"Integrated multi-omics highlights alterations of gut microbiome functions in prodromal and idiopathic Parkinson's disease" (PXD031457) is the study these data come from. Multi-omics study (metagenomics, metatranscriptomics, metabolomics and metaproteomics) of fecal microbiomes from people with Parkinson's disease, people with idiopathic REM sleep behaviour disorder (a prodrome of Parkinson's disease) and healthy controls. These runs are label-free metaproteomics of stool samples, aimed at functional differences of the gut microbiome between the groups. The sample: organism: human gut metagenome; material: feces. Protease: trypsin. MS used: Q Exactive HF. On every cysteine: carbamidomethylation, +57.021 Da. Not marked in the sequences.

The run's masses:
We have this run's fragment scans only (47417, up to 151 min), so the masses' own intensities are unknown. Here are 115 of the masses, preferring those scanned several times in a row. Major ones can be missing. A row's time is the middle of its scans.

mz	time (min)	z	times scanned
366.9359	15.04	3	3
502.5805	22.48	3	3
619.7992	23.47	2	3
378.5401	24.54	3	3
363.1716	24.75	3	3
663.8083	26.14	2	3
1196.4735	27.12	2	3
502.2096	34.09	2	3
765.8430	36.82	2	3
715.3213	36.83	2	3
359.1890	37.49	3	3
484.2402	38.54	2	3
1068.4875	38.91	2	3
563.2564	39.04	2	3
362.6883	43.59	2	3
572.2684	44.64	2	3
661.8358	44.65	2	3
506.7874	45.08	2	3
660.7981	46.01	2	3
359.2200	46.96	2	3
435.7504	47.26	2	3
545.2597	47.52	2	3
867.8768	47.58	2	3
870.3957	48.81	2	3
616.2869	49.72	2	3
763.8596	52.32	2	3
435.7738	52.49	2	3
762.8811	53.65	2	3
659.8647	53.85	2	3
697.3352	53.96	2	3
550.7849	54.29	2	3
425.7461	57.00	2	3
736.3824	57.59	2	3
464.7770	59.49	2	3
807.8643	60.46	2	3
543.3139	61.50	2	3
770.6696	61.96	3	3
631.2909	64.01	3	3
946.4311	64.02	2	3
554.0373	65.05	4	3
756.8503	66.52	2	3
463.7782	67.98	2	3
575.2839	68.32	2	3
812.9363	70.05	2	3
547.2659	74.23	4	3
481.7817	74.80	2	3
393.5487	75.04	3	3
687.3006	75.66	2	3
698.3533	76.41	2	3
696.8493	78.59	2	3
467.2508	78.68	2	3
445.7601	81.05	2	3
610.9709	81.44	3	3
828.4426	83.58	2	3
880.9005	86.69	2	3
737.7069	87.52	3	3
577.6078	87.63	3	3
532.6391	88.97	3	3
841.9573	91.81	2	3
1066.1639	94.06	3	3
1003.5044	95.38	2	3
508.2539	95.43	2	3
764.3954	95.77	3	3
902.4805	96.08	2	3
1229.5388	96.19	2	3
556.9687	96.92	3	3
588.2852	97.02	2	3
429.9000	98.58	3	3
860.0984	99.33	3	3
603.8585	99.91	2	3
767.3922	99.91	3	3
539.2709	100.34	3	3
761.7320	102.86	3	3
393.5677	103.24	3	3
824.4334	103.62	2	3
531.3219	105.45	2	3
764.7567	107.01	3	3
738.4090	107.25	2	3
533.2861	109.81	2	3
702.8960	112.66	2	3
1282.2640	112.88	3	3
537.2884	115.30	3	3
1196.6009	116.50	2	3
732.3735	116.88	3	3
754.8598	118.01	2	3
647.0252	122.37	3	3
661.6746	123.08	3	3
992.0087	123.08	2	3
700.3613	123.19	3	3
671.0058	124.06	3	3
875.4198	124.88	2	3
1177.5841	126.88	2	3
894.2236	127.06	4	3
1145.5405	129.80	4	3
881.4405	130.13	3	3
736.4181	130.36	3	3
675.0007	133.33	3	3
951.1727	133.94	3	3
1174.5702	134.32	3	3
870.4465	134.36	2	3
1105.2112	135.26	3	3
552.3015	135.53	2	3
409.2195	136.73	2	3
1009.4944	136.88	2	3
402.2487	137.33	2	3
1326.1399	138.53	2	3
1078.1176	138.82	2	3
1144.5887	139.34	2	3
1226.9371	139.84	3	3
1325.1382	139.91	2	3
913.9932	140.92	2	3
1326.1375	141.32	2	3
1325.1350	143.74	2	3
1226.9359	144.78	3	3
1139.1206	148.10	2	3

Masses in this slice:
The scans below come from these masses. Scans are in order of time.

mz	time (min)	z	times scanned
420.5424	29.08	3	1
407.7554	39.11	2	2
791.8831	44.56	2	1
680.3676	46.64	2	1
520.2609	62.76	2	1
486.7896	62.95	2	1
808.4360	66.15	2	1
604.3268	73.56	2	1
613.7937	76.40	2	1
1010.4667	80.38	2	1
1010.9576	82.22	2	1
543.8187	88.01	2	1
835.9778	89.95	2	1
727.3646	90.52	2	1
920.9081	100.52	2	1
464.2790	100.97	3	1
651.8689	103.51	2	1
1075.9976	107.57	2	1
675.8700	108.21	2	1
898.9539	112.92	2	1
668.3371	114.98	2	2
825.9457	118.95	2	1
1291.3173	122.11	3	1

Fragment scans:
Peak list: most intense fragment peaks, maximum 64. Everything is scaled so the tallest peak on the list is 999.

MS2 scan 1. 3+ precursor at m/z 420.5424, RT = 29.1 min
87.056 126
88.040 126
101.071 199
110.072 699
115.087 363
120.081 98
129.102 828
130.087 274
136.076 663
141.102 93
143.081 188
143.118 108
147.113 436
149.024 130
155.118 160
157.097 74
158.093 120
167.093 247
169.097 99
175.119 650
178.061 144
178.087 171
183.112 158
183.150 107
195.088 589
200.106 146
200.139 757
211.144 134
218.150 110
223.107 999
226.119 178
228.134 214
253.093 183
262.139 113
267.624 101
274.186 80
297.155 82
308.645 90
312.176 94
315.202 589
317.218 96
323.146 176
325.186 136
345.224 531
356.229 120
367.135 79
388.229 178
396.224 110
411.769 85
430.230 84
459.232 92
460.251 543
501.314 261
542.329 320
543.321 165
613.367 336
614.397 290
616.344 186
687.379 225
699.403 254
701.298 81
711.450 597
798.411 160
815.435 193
Possible identities:
1. SYGHQAGVDAVR	0.99
Peak identities:
88.040  imm D
101.071  imm Q
110.072  imm H
136.076  imm Y
158.093  y1-NH3
175.119  y1
223.107  a2
228.134  AGV internal
274.186  y2
323.146  GHQ internal
345.224  y3
460.251  y4
616.344  y6
687.379  y7
701.298  b7
798.411  y8-NH3
815.435  y8

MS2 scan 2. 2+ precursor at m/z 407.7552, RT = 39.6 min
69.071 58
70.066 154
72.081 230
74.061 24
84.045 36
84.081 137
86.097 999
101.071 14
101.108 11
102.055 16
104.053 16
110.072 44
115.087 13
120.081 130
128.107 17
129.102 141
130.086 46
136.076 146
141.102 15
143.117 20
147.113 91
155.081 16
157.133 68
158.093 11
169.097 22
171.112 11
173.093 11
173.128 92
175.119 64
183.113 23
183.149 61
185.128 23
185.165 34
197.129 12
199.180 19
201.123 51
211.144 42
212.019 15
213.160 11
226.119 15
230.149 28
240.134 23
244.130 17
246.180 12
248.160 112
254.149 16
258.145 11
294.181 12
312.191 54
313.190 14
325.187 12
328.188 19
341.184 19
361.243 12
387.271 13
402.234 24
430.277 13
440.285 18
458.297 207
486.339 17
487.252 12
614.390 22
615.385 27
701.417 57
Possible identities:
1. ISGVPITK	0.99
Peak identities:
70.066  imm P
72.081  imm V
74.061  imm T
84.081  imm K-NH3
86.097  imm L/I
101.108  imm K
129.102  y1-H2O
130.086  y1-NH3
147.113  y1
173.128  a2
183.113  b2-H2O
183.149  PI-CO internal
197.129  VP internal
201.123  b2
211.144  PI internal
226.119  SGV-H2O internal
230.149  a3
240.134  b3-H2O
244.130  SGV internal
248.160  y2
254.149  GVP internal
258.145  b3
294.181  PIT-H2O internal
312.191  PIT internal
341.184  SGVP internal
361.243  y3
440.285  y4-H2O
458.297  y4
614.390  y6
701.417  y7

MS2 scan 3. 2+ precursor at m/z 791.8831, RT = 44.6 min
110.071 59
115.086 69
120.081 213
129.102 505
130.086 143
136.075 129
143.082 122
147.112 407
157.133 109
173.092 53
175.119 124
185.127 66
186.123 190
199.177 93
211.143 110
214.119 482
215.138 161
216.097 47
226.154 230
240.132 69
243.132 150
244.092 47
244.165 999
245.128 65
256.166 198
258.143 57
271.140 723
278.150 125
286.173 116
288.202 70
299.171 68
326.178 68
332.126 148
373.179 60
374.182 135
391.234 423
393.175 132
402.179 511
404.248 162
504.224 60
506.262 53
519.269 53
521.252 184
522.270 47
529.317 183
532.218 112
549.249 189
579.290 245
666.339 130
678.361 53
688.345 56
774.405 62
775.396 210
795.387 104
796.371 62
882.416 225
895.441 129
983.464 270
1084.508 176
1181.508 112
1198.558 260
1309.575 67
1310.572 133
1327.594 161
Possible identities:
1. GQLAETTSEFDKEK	0.99
Peak identities:
120.081  imm F
129.102  y1-H2O
130.086  y1-NH3
147.112  y1
258.143  y2-H2O
299.171  b3
404.248  y3
519.269  y4
666.339  y5
795.387  y6
882.416  y7
983.464  y8
1084.508  y9

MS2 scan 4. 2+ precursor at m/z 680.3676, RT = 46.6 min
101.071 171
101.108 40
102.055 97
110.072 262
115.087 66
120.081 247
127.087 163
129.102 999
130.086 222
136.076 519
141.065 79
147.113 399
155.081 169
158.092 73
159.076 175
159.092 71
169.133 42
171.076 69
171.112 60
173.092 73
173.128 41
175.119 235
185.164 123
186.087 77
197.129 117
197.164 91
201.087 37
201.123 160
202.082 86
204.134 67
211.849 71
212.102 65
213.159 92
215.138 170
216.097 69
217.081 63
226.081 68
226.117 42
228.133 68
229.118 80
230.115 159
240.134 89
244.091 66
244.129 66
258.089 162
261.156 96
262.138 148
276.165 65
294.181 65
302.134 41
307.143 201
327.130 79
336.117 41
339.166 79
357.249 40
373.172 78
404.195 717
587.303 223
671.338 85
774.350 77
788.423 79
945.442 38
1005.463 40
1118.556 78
Possible identities:
1. KLIDANSTIPCK	0.80
Peak identities:
101.108  a1
129.102  y1-H2O
130.086  y1-NH3
147.113  y1
307.143  y2
404.195  y3
1005.463  y9
1118.556  y10

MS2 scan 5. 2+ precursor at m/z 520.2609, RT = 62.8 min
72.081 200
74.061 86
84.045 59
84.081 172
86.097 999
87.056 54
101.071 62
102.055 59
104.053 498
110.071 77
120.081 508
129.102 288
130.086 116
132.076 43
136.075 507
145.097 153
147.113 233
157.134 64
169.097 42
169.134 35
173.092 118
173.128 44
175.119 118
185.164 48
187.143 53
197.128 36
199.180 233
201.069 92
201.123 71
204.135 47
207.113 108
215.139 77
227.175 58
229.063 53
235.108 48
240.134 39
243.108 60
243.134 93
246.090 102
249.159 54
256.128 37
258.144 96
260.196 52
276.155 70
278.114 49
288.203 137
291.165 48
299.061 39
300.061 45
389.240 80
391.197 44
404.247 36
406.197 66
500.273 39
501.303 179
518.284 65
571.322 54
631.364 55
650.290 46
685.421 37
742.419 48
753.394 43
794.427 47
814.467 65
Possible identities:
1. MNYLEIEK	0.99
Peak identities:
84.045  imm E-H2O
84.081  imm K-NH3
86.097  imm L/I
87.056  imm N
102.055  imm E
104.053  imm M
129.102  y1-H2O
130.086  y1-NH3
136.075  imm Y
147.113  y1
215.139  LE-CO internal
229.063  b2-NH3
243.134  LE internal
246.090  b2
258.144  y2-H2O
276.155  y2
278.114  NY internal
389.240  y3
391.197  NYL internal
406.197  YLE internal
500.273  y4-H2O
518.284  y4
631.364  y5
794.427  y6

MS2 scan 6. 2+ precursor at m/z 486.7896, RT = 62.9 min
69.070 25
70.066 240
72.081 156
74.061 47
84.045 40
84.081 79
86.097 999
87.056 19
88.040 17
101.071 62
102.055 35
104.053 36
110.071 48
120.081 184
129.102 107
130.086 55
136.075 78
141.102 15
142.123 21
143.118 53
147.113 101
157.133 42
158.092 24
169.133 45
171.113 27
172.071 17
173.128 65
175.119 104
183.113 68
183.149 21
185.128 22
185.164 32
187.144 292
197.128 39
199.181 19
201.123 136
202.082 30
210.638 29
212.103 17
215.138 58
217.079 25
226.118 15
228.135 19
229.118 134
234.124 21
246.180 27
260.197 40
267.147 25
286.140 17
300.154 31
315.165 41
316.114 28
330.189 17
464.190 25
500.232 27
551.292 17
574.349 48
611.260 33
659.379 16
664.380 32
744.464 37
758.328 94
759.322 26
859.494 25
Possible identities:
1. LDAVSNIIK	0.99
Peak identities:
72.081  imm V
84.081  imm K-NH3
86.097  imm L/I
87.056  imm N
88.040  imm D
129.102  y1-H2O
130.086  y1-NH3
143.118  AV-CO internal
147.113  y1
171.113  AV internal
201.123  a2
202.082  SN internal
228.135  NI internal
229.118  b2
260.197  y2
286.140  DAV internal
300.154  b3
315.165  SNI internal
574.349  y5
744.464  y7
859.494  y8

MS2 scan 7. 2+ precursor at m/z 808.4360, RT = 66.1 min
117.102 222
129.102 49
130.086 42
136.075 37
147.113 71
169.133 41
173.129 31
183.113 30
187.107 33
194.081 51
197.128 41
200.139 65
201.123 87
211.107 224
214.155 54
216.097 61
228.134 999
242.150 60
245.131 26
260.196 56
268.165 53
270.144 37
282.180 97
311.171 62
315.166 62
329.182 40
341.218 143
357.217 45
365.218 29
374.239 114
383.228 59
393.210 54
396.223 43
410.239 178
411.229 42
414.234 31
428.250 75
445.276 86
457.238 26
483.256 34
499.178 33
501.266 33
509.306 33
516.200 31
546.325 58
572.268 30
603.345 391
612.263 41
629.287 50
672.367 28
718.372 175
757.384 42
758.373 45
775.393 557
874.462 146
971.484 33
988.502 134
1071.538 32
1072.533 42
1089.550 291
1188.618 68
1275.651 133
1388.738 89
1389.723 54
Possible identities:
1. VQLSVTNVGN[Deamidated]GTANIK	0.99
Peak identities:
129.102  y1-H2O
130.086  y1-NH3
147.113  y1
173.129  LS-CO internal
183.113  LS-H2O internal
187.107  SV internal
200.139  a2
201.123  LS internal
211.107  b2-NH3
214.155  QL-CO internal
216.097  TN internal
228.134  b2
242.150  QL internal
260.196  y2
311.171  QLS-H2O internal
315.166  VTN internal
329.182  QLS internal
341.218  b3
374.239  y3
410.239  b4-H2O
414.234  VTNV internal
428.250  b4
445.276  y4
509.306  b5-H2O
546.325  y5
603.345  y6
718.372  y7
757.384  y8-H2O
758.373  y8-NH3
775.393  y8
874.462  y9
971.484  y10-NH3
988.502  y10
1071.538  y11-H2O
1072.533  y11-NH3
1089.550  y11
1188.618  y12
1275.651  y13
1388.738  y14

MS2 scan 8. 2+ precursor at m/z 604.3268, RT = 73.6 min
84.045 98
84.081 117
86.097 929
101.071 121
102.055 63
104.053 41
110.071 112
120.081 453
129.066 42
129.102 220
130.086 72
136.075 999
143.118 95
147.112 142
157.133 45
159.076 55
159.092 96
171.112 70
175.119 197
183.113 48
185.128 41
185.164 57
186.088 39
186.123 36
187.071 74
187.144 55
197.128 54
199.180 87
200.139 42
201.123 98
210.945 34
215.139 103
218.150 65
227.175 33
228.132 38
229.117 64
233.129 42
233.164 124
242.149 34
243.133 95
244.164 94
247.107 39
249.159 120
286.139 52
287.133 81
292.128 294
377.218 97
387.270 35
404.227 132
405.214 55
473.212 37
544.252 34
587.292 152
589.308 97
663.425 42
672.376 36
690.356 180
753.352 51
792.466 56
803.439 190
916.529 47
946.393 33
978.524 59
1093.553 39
Possible identities:
1. AGYIITGQWAK	0.99
Peak identities:
84.045  imm Q-NH3
84.081  imm K-NH3
86.097  imm L/I
101.071  a2
129.066  b2
129.102  y1-H2O
130.086  y1-NH3
136.075  imm Y
147.112  y1
159.076  TG internal
159.092  imm W
186.088  GQ internal
187.144  IT-CO internal
197.128  IT-H2O internal
199.180  II-CO internal
200.139  y2-H2O
201.123  y2-NH3
215.139  IT internal
218.150  y2
227.175  II internal
287.133  TGQ internal
292.128  b3
377.218  a4
404.227  y3
405.214  b4
473.212  TGQW internal
589.308  y5
690.356  y6
803.439  y7
916.529  y8

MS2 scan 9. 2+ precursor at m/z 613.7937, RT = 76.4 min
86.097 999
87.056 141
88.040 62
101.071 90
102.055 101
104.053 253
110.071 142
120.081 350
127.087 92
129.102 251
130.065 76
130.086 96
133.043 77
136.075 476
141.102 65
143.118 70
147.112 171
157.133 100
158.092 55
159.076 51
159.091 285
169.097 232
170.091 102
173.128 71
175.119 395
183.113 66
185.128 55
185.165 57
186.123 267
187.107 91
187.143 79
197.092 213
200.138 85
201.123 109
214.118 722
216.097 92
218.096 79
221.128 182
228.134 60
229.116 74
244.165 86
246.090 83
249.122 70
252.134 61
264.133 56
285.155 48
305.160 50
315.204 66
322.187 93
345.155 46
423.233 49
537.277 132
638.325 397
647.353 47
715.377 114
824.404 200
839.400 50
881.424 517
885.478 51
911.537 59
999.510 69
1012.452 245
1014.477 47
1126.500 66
Possible identities:
1. VNMGWTNTFR at M+1	0.99
Peak identities:
87.056  imm N
104.053  imm M
120.081  imm F
158.092  y1-NH3
159.091  imm W
175.119  y1
186.123  a2
197.092  b2-NH3
214.118  b2
216.097  TN internal
218.096  NM-CO internal
221.128  TF-CO internal
246.090  NM internal
249.122  TF internal
305.160  y2-NH3
322.187  y2
345.155  b3
423.233  y3
537.277  y4
638.325  y5
824.404  y6
881.424  y7
1126.500  y9

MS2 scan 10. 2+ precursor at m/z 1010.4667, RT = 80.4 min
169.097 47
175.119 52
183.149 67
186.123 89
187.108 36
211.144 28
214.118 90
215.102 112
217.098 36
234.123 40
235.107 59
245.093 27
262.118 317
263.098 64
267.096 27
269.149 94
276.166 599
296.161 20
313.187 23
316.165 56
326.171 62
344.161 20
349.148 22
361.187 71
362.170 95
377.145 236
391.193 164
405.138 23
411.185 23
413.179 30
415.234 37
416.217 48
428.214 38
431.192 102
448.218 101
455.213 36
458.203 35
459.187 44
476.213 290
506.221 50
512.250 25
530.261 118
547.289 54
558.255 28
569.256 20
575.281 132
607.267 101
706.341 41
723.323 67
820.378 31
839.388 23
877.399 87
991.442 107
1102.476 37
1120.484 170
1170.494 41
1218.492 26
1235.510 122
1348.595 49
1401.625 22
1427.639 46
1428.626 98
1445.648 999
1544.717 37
Possible identities:
1. VDFNVPLDENGNVTDDTR	0.99
Peak identities:
175.119  y1
183.149  PL-CO internal
186.123  NV-CO internal
187.108  a2
211.144  PL internal
214.118  NV internal
215.102  b2
234.123  FN-CO internal
262.118  FN internal
276.166  y2
326.171  PLD internal
344.161  b3-H2O
361.187  FNV internal
362.170  b3
377.145  DFN internal
391.193  y3
448.218  a4
455.213  PLDE internal
458.203  b4-H2O
459.187  b4-NH3
476.213  b4
506.221  y4
547.289  a5
558.255  b5-NH3
569.256  PLDEN internal
575.281  b5
607.267  y5
706.341  y6
723.323  y13 2+
820.378  y7
877.399  y8
991.442  y9
1102.476  y10-H2O
1120.484  y10
1218.492  y11-NH3
1235.510  y11
1348.595  y12
1427.639  y13-H2O
1428.626  y13-NH3
1445.648  y13
1544.717  y14

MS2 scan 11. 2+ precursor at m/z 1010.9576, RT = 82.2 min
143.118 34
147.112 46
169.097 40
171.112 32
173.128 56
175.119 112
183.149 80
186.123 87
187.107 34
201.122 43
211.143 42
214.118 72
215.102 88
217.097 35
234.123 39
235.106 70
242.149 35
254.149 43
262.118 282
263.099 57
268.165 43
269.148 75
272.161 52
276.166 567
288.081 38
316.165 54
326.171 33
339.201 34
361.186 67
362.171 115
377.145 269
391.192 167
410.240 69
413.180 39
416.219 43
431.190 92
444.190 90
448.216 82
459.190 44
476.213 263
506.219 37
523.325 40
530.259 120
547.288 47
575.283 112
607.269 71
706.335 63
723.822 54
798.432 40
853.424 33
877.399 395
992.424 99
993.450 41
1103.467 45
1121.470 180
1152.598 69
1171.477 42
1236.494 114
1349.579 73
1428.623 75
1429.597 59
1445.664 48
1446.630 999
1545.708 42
Compared with scan 10, the neutral mass is about 0.98 Da heavier. Shared peaks include scan 10's b5, y1, y2, y3, y4, y5, y6 and y8. Moved by the same mass: that scan's y9 to 992.424, y10 to 1121.470, y11 to 1236.494, y12 to 1349.579, y13 to 1446.630.
Possible identities:
1. VDFNVPLDEN[Deamidated]GNVTDDTR	0.99
Peak identities:
173.128  VT-CO internal
175.119  y1
183.149  PL-CO internal
186.123  NV-CO internal
187.107  a2
201.122  VT internal
211.143  PL internal
214.118  NV internal
215.102  b2
234.123  FN-CO internal
262.118  FN internal
276.166  y2
326.171  PLD internal
361.186  FNV internal
362.171  b3
377.145  DFN internal
391.192  y3
448.216  a4
459.190  b4-NH3
476.213  b4
506.219  y4
547.288  a5
575.283  b5
607.269  y5
706.335  y6
723.822  y13 2+
877.399  y8
992.424  y9
1103.467  y10-H2O
1121.470  y10
1236.494  y11
1349.579  y12
1428.623  y13-H2O
1429.597  y13-NH3
1446.630  y13
1545.708  y14

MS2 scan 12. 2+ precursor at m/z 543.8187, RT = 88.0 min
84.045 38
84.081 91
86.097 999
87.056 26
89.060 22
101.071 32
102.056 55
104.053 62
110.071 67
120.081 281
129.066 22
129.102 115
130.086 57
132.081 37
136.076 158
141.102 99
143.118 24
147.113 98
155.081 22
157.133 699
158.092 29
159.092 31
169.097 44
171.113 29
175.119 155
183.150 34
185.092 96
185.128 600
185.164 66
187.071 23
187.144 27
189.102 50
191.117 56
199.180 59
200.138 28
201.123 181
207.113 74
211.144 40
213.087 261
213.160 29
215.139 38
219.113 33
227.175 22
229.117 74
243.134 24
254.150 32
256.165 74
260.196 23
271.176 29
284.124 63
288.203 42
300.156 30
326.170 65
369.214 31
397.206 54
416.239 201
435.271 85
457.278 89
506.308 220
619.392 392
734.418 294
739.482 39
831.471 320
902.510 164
Possible identities:
1. AIAPDIAFIR	0.99
Peak identities:
86.097  imm L/I
120.081  imm F
141.102  AP-CO internal
157.133  a2
158.092  y1-NH3
169.097  AP internal
175.119  y1
185.092  PD-CO internal
185.128  b2
191.117  AF-CO internal
201.123  DI-CO internal
213.087  PD internal
219.113  AF internal
229.117  DI internal
256.165  b3
271.176  y2-NH3
284.124  APD internal
288.203  y2
300.156  DIA internal
326.170  PDI internal
397.206  IAPD internal
416.239  y7 2+
435.271  y3
506.308  y4
619.392  y5
734.418  y6
831.471  y7
902.510  y8

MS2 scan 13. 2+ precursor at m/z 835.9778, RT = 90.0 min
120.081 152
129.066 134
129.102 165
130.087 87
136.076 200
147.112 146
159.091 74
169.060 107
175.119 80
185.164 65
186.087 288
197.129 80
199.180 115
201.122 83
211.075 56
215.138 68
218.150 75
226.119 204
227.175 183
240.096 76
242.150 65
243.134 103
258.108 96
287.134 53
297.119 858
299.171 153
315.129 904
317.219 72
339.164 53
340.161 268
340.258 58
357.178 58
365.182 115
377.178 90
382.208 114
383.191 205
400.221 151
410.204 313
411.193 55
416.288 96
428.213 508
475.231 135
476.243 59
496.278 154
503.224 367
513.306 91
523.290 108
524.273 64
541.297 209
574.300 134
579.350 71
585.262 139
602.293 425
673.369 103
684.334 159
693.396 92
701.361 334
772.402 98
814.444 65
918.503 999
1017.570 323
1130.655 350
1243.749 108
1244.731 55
Possible identities: unidentified

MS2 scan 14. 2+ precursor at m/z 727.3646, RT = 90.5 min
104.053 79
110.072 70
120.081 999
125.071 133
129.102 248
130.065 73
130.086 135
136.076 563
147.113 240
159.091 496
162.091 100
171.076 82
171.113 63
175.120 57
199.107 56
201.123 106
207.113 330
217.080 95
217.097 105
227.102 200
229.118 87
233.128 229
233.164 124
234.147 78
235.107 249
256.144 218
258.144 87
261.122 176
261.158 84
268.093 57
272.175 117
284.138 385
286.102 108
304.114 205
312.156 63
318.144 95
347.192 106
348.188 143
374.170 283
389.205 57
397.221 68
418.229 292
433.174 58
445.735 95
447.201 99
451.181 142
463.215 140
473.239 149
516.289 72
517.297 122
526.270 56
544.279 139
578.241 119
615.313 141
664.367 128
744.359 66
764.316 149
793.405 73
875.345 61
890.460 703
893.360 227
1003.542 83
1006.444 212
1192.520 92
Possible identities:
1. FSTDLPEFVAAEK	0.99
Peak identities:
120.081  imm F
129.102  y1-H2O
130.086  y1-NH3
147.113  y1
207.113  a2
217.097  b2-H2O
235.107  b2
258.144  y2-H2O
286.102  STD-H2O internal
304.114  STD internal
318.144  b3-H2O
347.192  y3
374.170  PEF internal
418.229  y4
433.174  b4-H2O
445.735  y8 2+
451.181  b4
473.239  PEFV internal
517.297  y5
544.279  PEFVA internal
615.313  PEFVAA internal
664.367  y6
793.405  y7
890.460  y8
1003.542  y9
Apparently also in the isolation window: YPWIEWDDNSK, 2+, precursor 726.83. Ions: b2 261.122, y3 348.188, b3 447.201, y4 463.215, y5 578.241, y6 764.316, y7 893.360, y8 1006.444, y9 1192.520

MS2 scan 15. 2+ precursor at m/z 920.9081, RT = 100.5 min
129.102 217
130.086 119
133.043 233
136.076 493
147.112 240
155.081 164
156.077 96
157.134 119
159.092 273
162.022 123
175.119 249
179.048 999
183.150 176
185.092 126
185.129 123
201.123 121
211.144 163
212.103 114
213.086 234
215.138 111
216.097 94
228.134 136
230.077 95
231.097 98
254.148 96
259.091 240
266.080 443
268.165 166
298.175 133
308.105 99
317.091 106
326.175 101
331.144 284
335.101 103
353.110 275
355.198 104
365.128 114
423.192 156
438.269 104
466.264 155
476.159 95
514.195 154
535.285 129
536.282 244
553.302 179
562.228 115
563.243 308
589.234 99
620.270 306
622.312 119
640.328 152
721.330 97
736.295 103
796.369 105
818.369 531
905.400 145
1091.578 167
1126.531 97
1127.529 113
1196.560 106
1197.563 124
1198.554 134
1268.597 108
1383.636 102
Possible identities:
1. EEFCGLLSSPTGPLSSC	0.99
Peak identities:
133.043  imm C(cam)
179.048  y1
231.097  a2
259.091  b2
266.080  y2
268.165  GPL internal
298.175  PLS internal
331.144  CGL internal
335.101  y3-H2O
353.110  y3
355.198  GPLS internal
365.128  FCG internal
466.264  PTGPL internal
563.243  y5
620.270  y6
736.295  b6
818.369  y8
905.400  y9

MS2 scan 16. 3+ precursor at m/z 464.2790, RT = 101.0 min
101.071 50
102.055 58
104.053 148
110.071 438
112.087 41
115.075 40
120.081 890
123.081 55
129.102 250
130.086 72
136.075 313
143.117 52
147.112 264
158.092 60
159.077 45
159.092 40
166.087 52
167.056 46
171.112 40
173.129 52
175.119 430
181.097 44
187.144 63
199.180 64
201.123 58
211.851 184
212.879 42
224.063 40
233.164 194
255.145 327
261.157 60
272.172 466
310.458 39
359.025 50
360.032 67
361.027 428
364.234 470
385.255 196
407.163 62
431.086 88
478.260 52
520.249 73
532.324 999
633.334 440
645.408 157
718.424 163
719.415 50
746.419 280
Possible identities:
1. LLHPGDILFIPR	0.98
Peak identities:
110.071  imm H
112.087  imm R-NH3
120.081  imm F
158.092  y1-NH3
175.119  y1
199.180  a2
233.164  LF-CO internal
255.145  y2-NH3
261.157  LF internal
272.172  y2
364.234  b3
385.255  y3
532.324  y4
633.334  b6
645.408  y5
718.424  a7
746.419  b7

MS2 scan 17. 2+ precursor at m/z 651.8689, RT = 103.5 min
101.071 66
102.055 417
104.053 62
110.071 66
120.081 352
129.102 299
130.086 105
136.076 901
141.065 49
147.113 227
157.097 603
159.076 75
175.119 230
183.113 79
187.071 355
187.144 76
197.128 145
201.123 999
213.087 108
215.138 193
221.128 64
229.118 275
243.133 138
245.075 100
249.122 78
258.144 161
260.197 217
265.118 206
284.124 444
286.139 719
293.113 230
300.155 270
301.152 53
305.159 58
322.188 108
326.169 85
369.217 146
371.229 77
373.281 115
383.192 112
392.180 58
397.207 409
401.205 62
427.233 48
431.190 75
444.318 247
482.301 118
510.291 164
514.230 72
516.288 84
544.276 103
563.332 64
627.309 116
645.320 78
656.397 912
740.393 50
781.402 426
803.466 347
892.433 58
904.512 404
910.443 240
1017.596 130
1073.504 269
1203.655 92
Possible identities:
1. VGELTFPDALLK	0.99
Peak identities:
102.055  imm E
120.081  imm F
129.102  a2
130.086  y1-NH3
147.113  y1
157.097  b2
258.144  a3
260.197  y2
284.124  PDA internal
286.139  b3
300.155  GEL internal
373.281  y3
397.207  PDAL internal
401.205  GELT internal
431.190  FPDA internal
444.318  y4
510.291  PDALL internal
656.397  y6
803.466  y7
904.512  y8
1017.596  y9
1203.655  y11

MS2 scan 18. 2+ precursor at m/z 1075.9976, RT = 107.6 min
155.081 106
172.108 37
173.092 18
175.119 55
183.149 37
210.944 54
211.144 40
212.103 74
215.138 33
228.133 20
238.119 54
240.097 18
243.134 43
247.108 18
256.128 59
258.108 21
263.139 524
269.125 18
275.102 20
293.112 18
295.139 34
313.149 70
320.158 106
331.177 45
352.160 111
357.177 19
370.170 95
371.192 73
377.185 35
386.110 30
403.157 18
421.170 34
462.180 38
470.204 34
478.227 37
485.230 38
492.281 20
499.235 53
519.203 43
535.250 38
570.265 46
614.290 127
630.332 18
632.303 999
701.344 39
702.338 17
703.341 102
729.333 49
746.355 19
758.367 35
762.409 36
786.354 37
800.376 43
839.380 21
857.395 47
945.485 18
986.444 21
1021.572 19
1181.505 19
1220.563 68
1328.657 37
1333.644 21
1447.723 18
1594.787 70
Possible identities:
1. LEQYEGPGFCGPLAPGTGGPF	0.99
Peak identities:
155.081  GP internal
183.149  PL-CO internal
211.144  PL internal
212.103  GPG internal
215.138  a2
238.119  PGT-H2O internal
240.097  EQ-H2O internal
243.134  b2
256.128  PGT internal
258.108  EQ internal
263.139  y2
275.102  YE-H2O internal
293.112  YE internal
313.149  PGTG internal
320.158  y3
370.170  PGTGG internal
371.192  b3
377.185  y4
421.170  EQY internal
462.180  PGFC internal
478.227  y5
519.203  PGFCG internal
535.250  y6
614.290  y7-H2O
632.303  y7
703.341  y8
1181.505  b10

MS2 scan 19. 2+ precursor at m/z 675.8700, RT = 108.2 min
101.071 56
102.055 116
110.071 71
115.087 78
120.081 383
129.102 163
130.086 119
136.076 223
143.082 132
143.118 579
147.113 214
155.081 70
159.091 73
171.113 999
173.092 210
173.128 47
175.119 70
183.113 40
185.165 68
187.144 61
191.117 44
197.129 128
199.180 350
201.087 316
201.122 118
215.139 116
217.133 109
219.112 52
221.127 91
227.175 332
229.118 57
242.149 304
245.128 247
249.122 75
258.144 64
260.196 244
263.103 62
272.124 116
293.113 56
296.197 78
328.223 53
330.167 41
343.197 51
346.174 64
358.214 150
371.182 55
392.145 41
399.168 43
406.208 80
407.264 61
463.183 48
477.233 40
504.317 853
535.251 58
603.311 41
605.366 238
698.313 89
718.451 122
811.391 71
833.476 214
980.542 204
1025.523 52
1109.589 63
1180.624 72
Possible identities:
1. VAAEFDITPFLK	0.99
Peak identities:
102.055  imm E
115.087  AA-CO internal
120.081  imm F
129.102  y1-H2O
130.086  y1-NH3
143.082  AA internal
143.118  a2
147.113  y1
171.113  b2
173.092  AE-CO internal
187.144  IT-CO internal
197.129  IT-H2O internal
201.087  AE internal
201.122  DI-CO internal
215.139  IT internal
217.133  PF-CO internal
229.118  DI internal
242.149  b3
245.128  PF internal
260.196  y2
263.103  FD internal
272.124  AAE internal
330.167  DIT internal
346.174  TPF internal
358.214  PFL internal
392.145  EFD internal
407.264  y3
463.183  AEFD internal
477.233  FDIT internal
504.317  y4
605.366  y5
718.451  y6
833.476  y7
980.542  y8
1109.589  y9
1180.624  y10

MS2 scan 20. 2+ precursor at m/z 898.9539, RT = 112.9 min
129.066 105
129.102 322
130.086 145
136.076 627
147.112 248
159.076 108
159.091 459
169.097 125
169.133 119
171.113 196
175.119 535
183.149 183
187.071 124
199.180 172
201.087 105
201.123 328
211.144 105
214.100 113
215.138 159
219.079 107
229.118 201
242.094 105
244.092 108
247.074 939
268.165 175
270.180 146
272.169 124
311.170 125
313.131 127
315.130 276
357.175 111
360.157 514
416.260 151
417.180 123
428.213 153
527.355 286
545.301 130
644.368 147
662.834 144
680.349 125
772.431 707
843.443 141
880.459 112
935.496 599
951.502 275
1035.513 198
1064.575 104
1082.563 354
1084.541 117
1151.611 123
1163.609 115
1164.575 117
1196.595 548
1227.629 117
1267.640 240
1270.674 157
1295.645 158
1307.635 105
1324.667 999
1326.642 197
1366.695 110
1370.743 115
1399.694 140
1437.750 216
Possible identities:
1. MDILGANFYGAVEQIR	0.99
Peak identities:
129.066  GA internal
136.076  imm Y
171.113  LG internal
175.119  y1
201.123  DI-CO internal
219.079  a2
229.118  DI internal
247.074  b2
357.175  VEQ internal
360.157  b3
416.260  y3
428.213  AVEQ internal
545.301  y4
644.368  y5
662.834  y12 2+
772.431  y7
935.496  y8
1082.563  y9
1196.595  y10
1267.640  y11
1307.635  y12-NH3
1324.667  y12
1437.750  y13

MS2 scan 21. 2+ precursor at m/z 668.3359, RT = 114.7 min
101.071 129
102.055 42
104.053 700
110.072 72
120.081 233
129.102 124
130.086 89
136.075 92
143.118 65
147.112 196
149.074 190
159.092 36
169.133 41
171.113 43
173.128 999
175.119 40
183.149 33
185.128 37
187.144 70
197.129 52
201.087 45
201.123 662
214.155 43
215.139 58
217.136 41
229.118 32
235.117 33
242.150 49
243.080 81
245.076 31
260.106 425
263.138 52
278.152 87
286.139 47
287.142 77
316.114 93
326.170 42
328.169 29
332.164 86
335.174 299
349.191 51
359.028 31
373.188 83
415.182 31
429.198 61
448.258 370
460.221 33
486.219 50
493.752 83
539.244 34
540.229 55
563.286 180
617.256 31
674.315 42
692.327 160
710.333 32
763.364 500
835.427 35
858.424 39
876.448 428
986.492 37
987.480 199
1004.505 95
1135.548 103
Possible identities:
1. SLMQLAEDLGMK	0.99
Peak identities:
101.071  imm Q
102.055  imm E
104.053  imm M
129.102  y1-H2O
130.086  y1-NH3
143.118  LG-CO internal
147.112  y1
171.113  LG internal
173.128  a2
185.128  LA internal
201.087  AE internal
201.123  b2
214.155  QL-CO internal
229.118  DL internal
242.150  QL internal
245.076  ED internal
260.106  MQ internal
278.152  y2
286.139  DLG internal
316.114  AED internal
332.164  b3
335.174  y3
373.188  LMQ internal
415.182  EDLG internal
429.198  LAED internal
448.258  y4
460.221  b4
493.752  y9-H2O 2+
563.286  y5
674.315  y6-H2O
692.327  y6
763.364  y7
876.448  y8
986.492  y9-H2O
987.480  y9-NH3
1004.505  y9
1135.548  y10

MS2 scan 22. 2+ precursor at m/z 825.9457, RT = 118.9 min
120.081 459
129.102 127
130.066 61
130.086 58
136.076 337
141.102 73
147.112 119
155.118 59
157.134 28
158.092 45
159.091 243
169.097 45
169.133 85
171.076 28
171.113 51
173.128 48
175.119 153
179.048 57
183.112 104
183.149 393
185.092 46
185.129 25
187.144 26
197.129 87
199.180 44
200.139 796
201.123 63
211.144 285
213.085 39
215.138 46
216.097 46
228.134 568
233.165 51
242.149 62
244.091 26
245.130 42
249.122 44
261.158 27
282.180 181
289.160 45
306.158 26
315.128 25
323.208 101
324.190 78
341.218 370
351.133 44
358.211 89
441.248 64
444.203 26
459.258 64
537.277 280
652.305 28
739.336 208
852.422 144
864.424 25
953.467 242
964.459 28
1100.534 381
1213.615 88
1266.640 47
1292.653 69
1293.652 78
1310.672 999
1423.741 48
Possible identities:
1. NLLPIFTISDTFNR	0.99
Peak identities:
120.081  imm F
158.092  y1-NH3
173.128  IS-CO internal
175.119  y1
183.112  IS-H2O internal
183.149  LP-CO internal
187.144  TI-CO internal
197.129  TI-H2O internal
200.139  a2
201.123  IS internal
211.144  LP internal
215.138  TI internal
228.134  b2
233.165  IF-CO internal
249.122  FT internal
261.158  IF internal
289.160  y2
323.208  b3-H2O
324.190  b3-NH3
341.218  b3
358.211  PIF internal
459.258  PIFT internal
537.277  y4
652.305  y5
739.336  y6
852.422  y7
953.467  y8
1100.534  y9
1213.615  y10
1292.653  y11-H2O
1293.652  y11-NH3
1310.672  y11

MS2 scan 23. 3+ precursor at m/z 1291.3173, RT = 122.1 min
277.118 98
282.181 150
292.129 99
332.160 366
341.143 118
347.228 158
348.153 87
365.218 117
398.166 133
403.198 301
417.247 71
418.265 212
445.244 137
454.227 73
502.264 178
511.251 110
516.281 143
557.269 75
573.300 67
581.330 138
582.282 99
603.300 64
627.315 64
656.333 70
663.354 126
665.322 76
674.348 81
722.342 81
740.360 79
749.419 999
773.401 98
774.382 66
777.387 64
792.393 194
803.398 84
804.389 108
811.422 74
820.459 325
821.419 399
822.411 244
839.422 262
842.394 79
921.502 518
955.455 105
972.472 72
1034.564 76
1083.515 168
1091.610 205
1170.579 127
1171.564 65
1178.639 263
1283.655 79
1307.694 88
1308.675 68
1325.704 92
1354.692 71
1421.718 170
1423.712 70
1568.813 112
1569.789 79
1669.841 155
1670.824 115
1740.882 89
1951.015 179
Possible identities:
1. GPNELATGVPYAIAFEYQPLATFNESGITAPAYAVTK	0.99
Peak identities:
277.118  FE internal
282.181  PLA internal
292.129  YQ internal
332.160  PYA internal
341.143  PNE internal
347.228  y3
348.153  AFE internal
398.166  b4
403.198  APAY internal
418.265  y4
445.244  PYAI internal
454.227  PNEL internal
502.264  YQPL internal
511.251  b5
516.281  PYAIA internal
581.330  y5
582.282  b6
663.354  PYAIAF internal
665.322  b7-H2O
722.342  b8-H2O
740.360  b8
749.419  y7
820.459  y8
821.419  b9-H2O
839.422  b9
921.502  y9
1091.610  y11
1170.579  b12
1178.639  y12
1283.655  b13
1307.694  y13
1354.692  b14
1421.718  y14
1669.841  y16
1740.882  y17
1951.015  y19

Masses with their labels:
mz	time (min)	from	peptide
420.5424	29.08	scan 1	SYGHQAGVDAVR
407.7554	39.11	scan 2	ISGVPITK
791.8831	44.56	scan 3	GQLAETTSEFDKEK
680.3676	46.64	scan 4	KLIDANSTIPCK (uncertain)
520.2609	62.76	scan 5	MNYLEIEK
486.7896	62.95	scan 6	LDAVSNIIK
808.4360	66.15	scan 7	VQLSVTNVGN[Deamidated]GTANIK
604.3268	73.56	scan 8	AGYIITGQWAK
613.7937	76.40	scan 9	VNMGWTNTFR at M+1
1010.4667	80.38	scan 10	VDFNVPLDENGNVTDDTR
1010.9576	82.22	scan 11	VDFNVPLDEN[Deamidated]GNVTDDTR
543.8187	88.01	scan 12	AIAPDIAFIR
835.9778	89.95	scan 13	unknown
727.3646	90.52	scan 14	FSTDLPEFVAAEK
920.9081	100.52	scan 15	EEFCGLLSSPTGPLSSC
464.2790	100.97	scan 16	LLHPGDILFIPR
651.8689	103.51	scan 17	VGELTFPDALLK
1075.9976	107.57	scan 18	LEQYEGPGFCGPLAPGTGGPF
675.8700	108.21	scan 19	VAAEFDITPFLK
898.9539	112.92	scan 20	MDILGANFYGAVEQIR
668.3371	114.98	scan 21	SLMQLAEDLGMK
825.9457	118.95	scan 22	NLLPIFTISDTFNR
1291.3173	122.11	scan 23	GPNELATGVPYAIAFEYQPLATFNESGITAPAYAVTK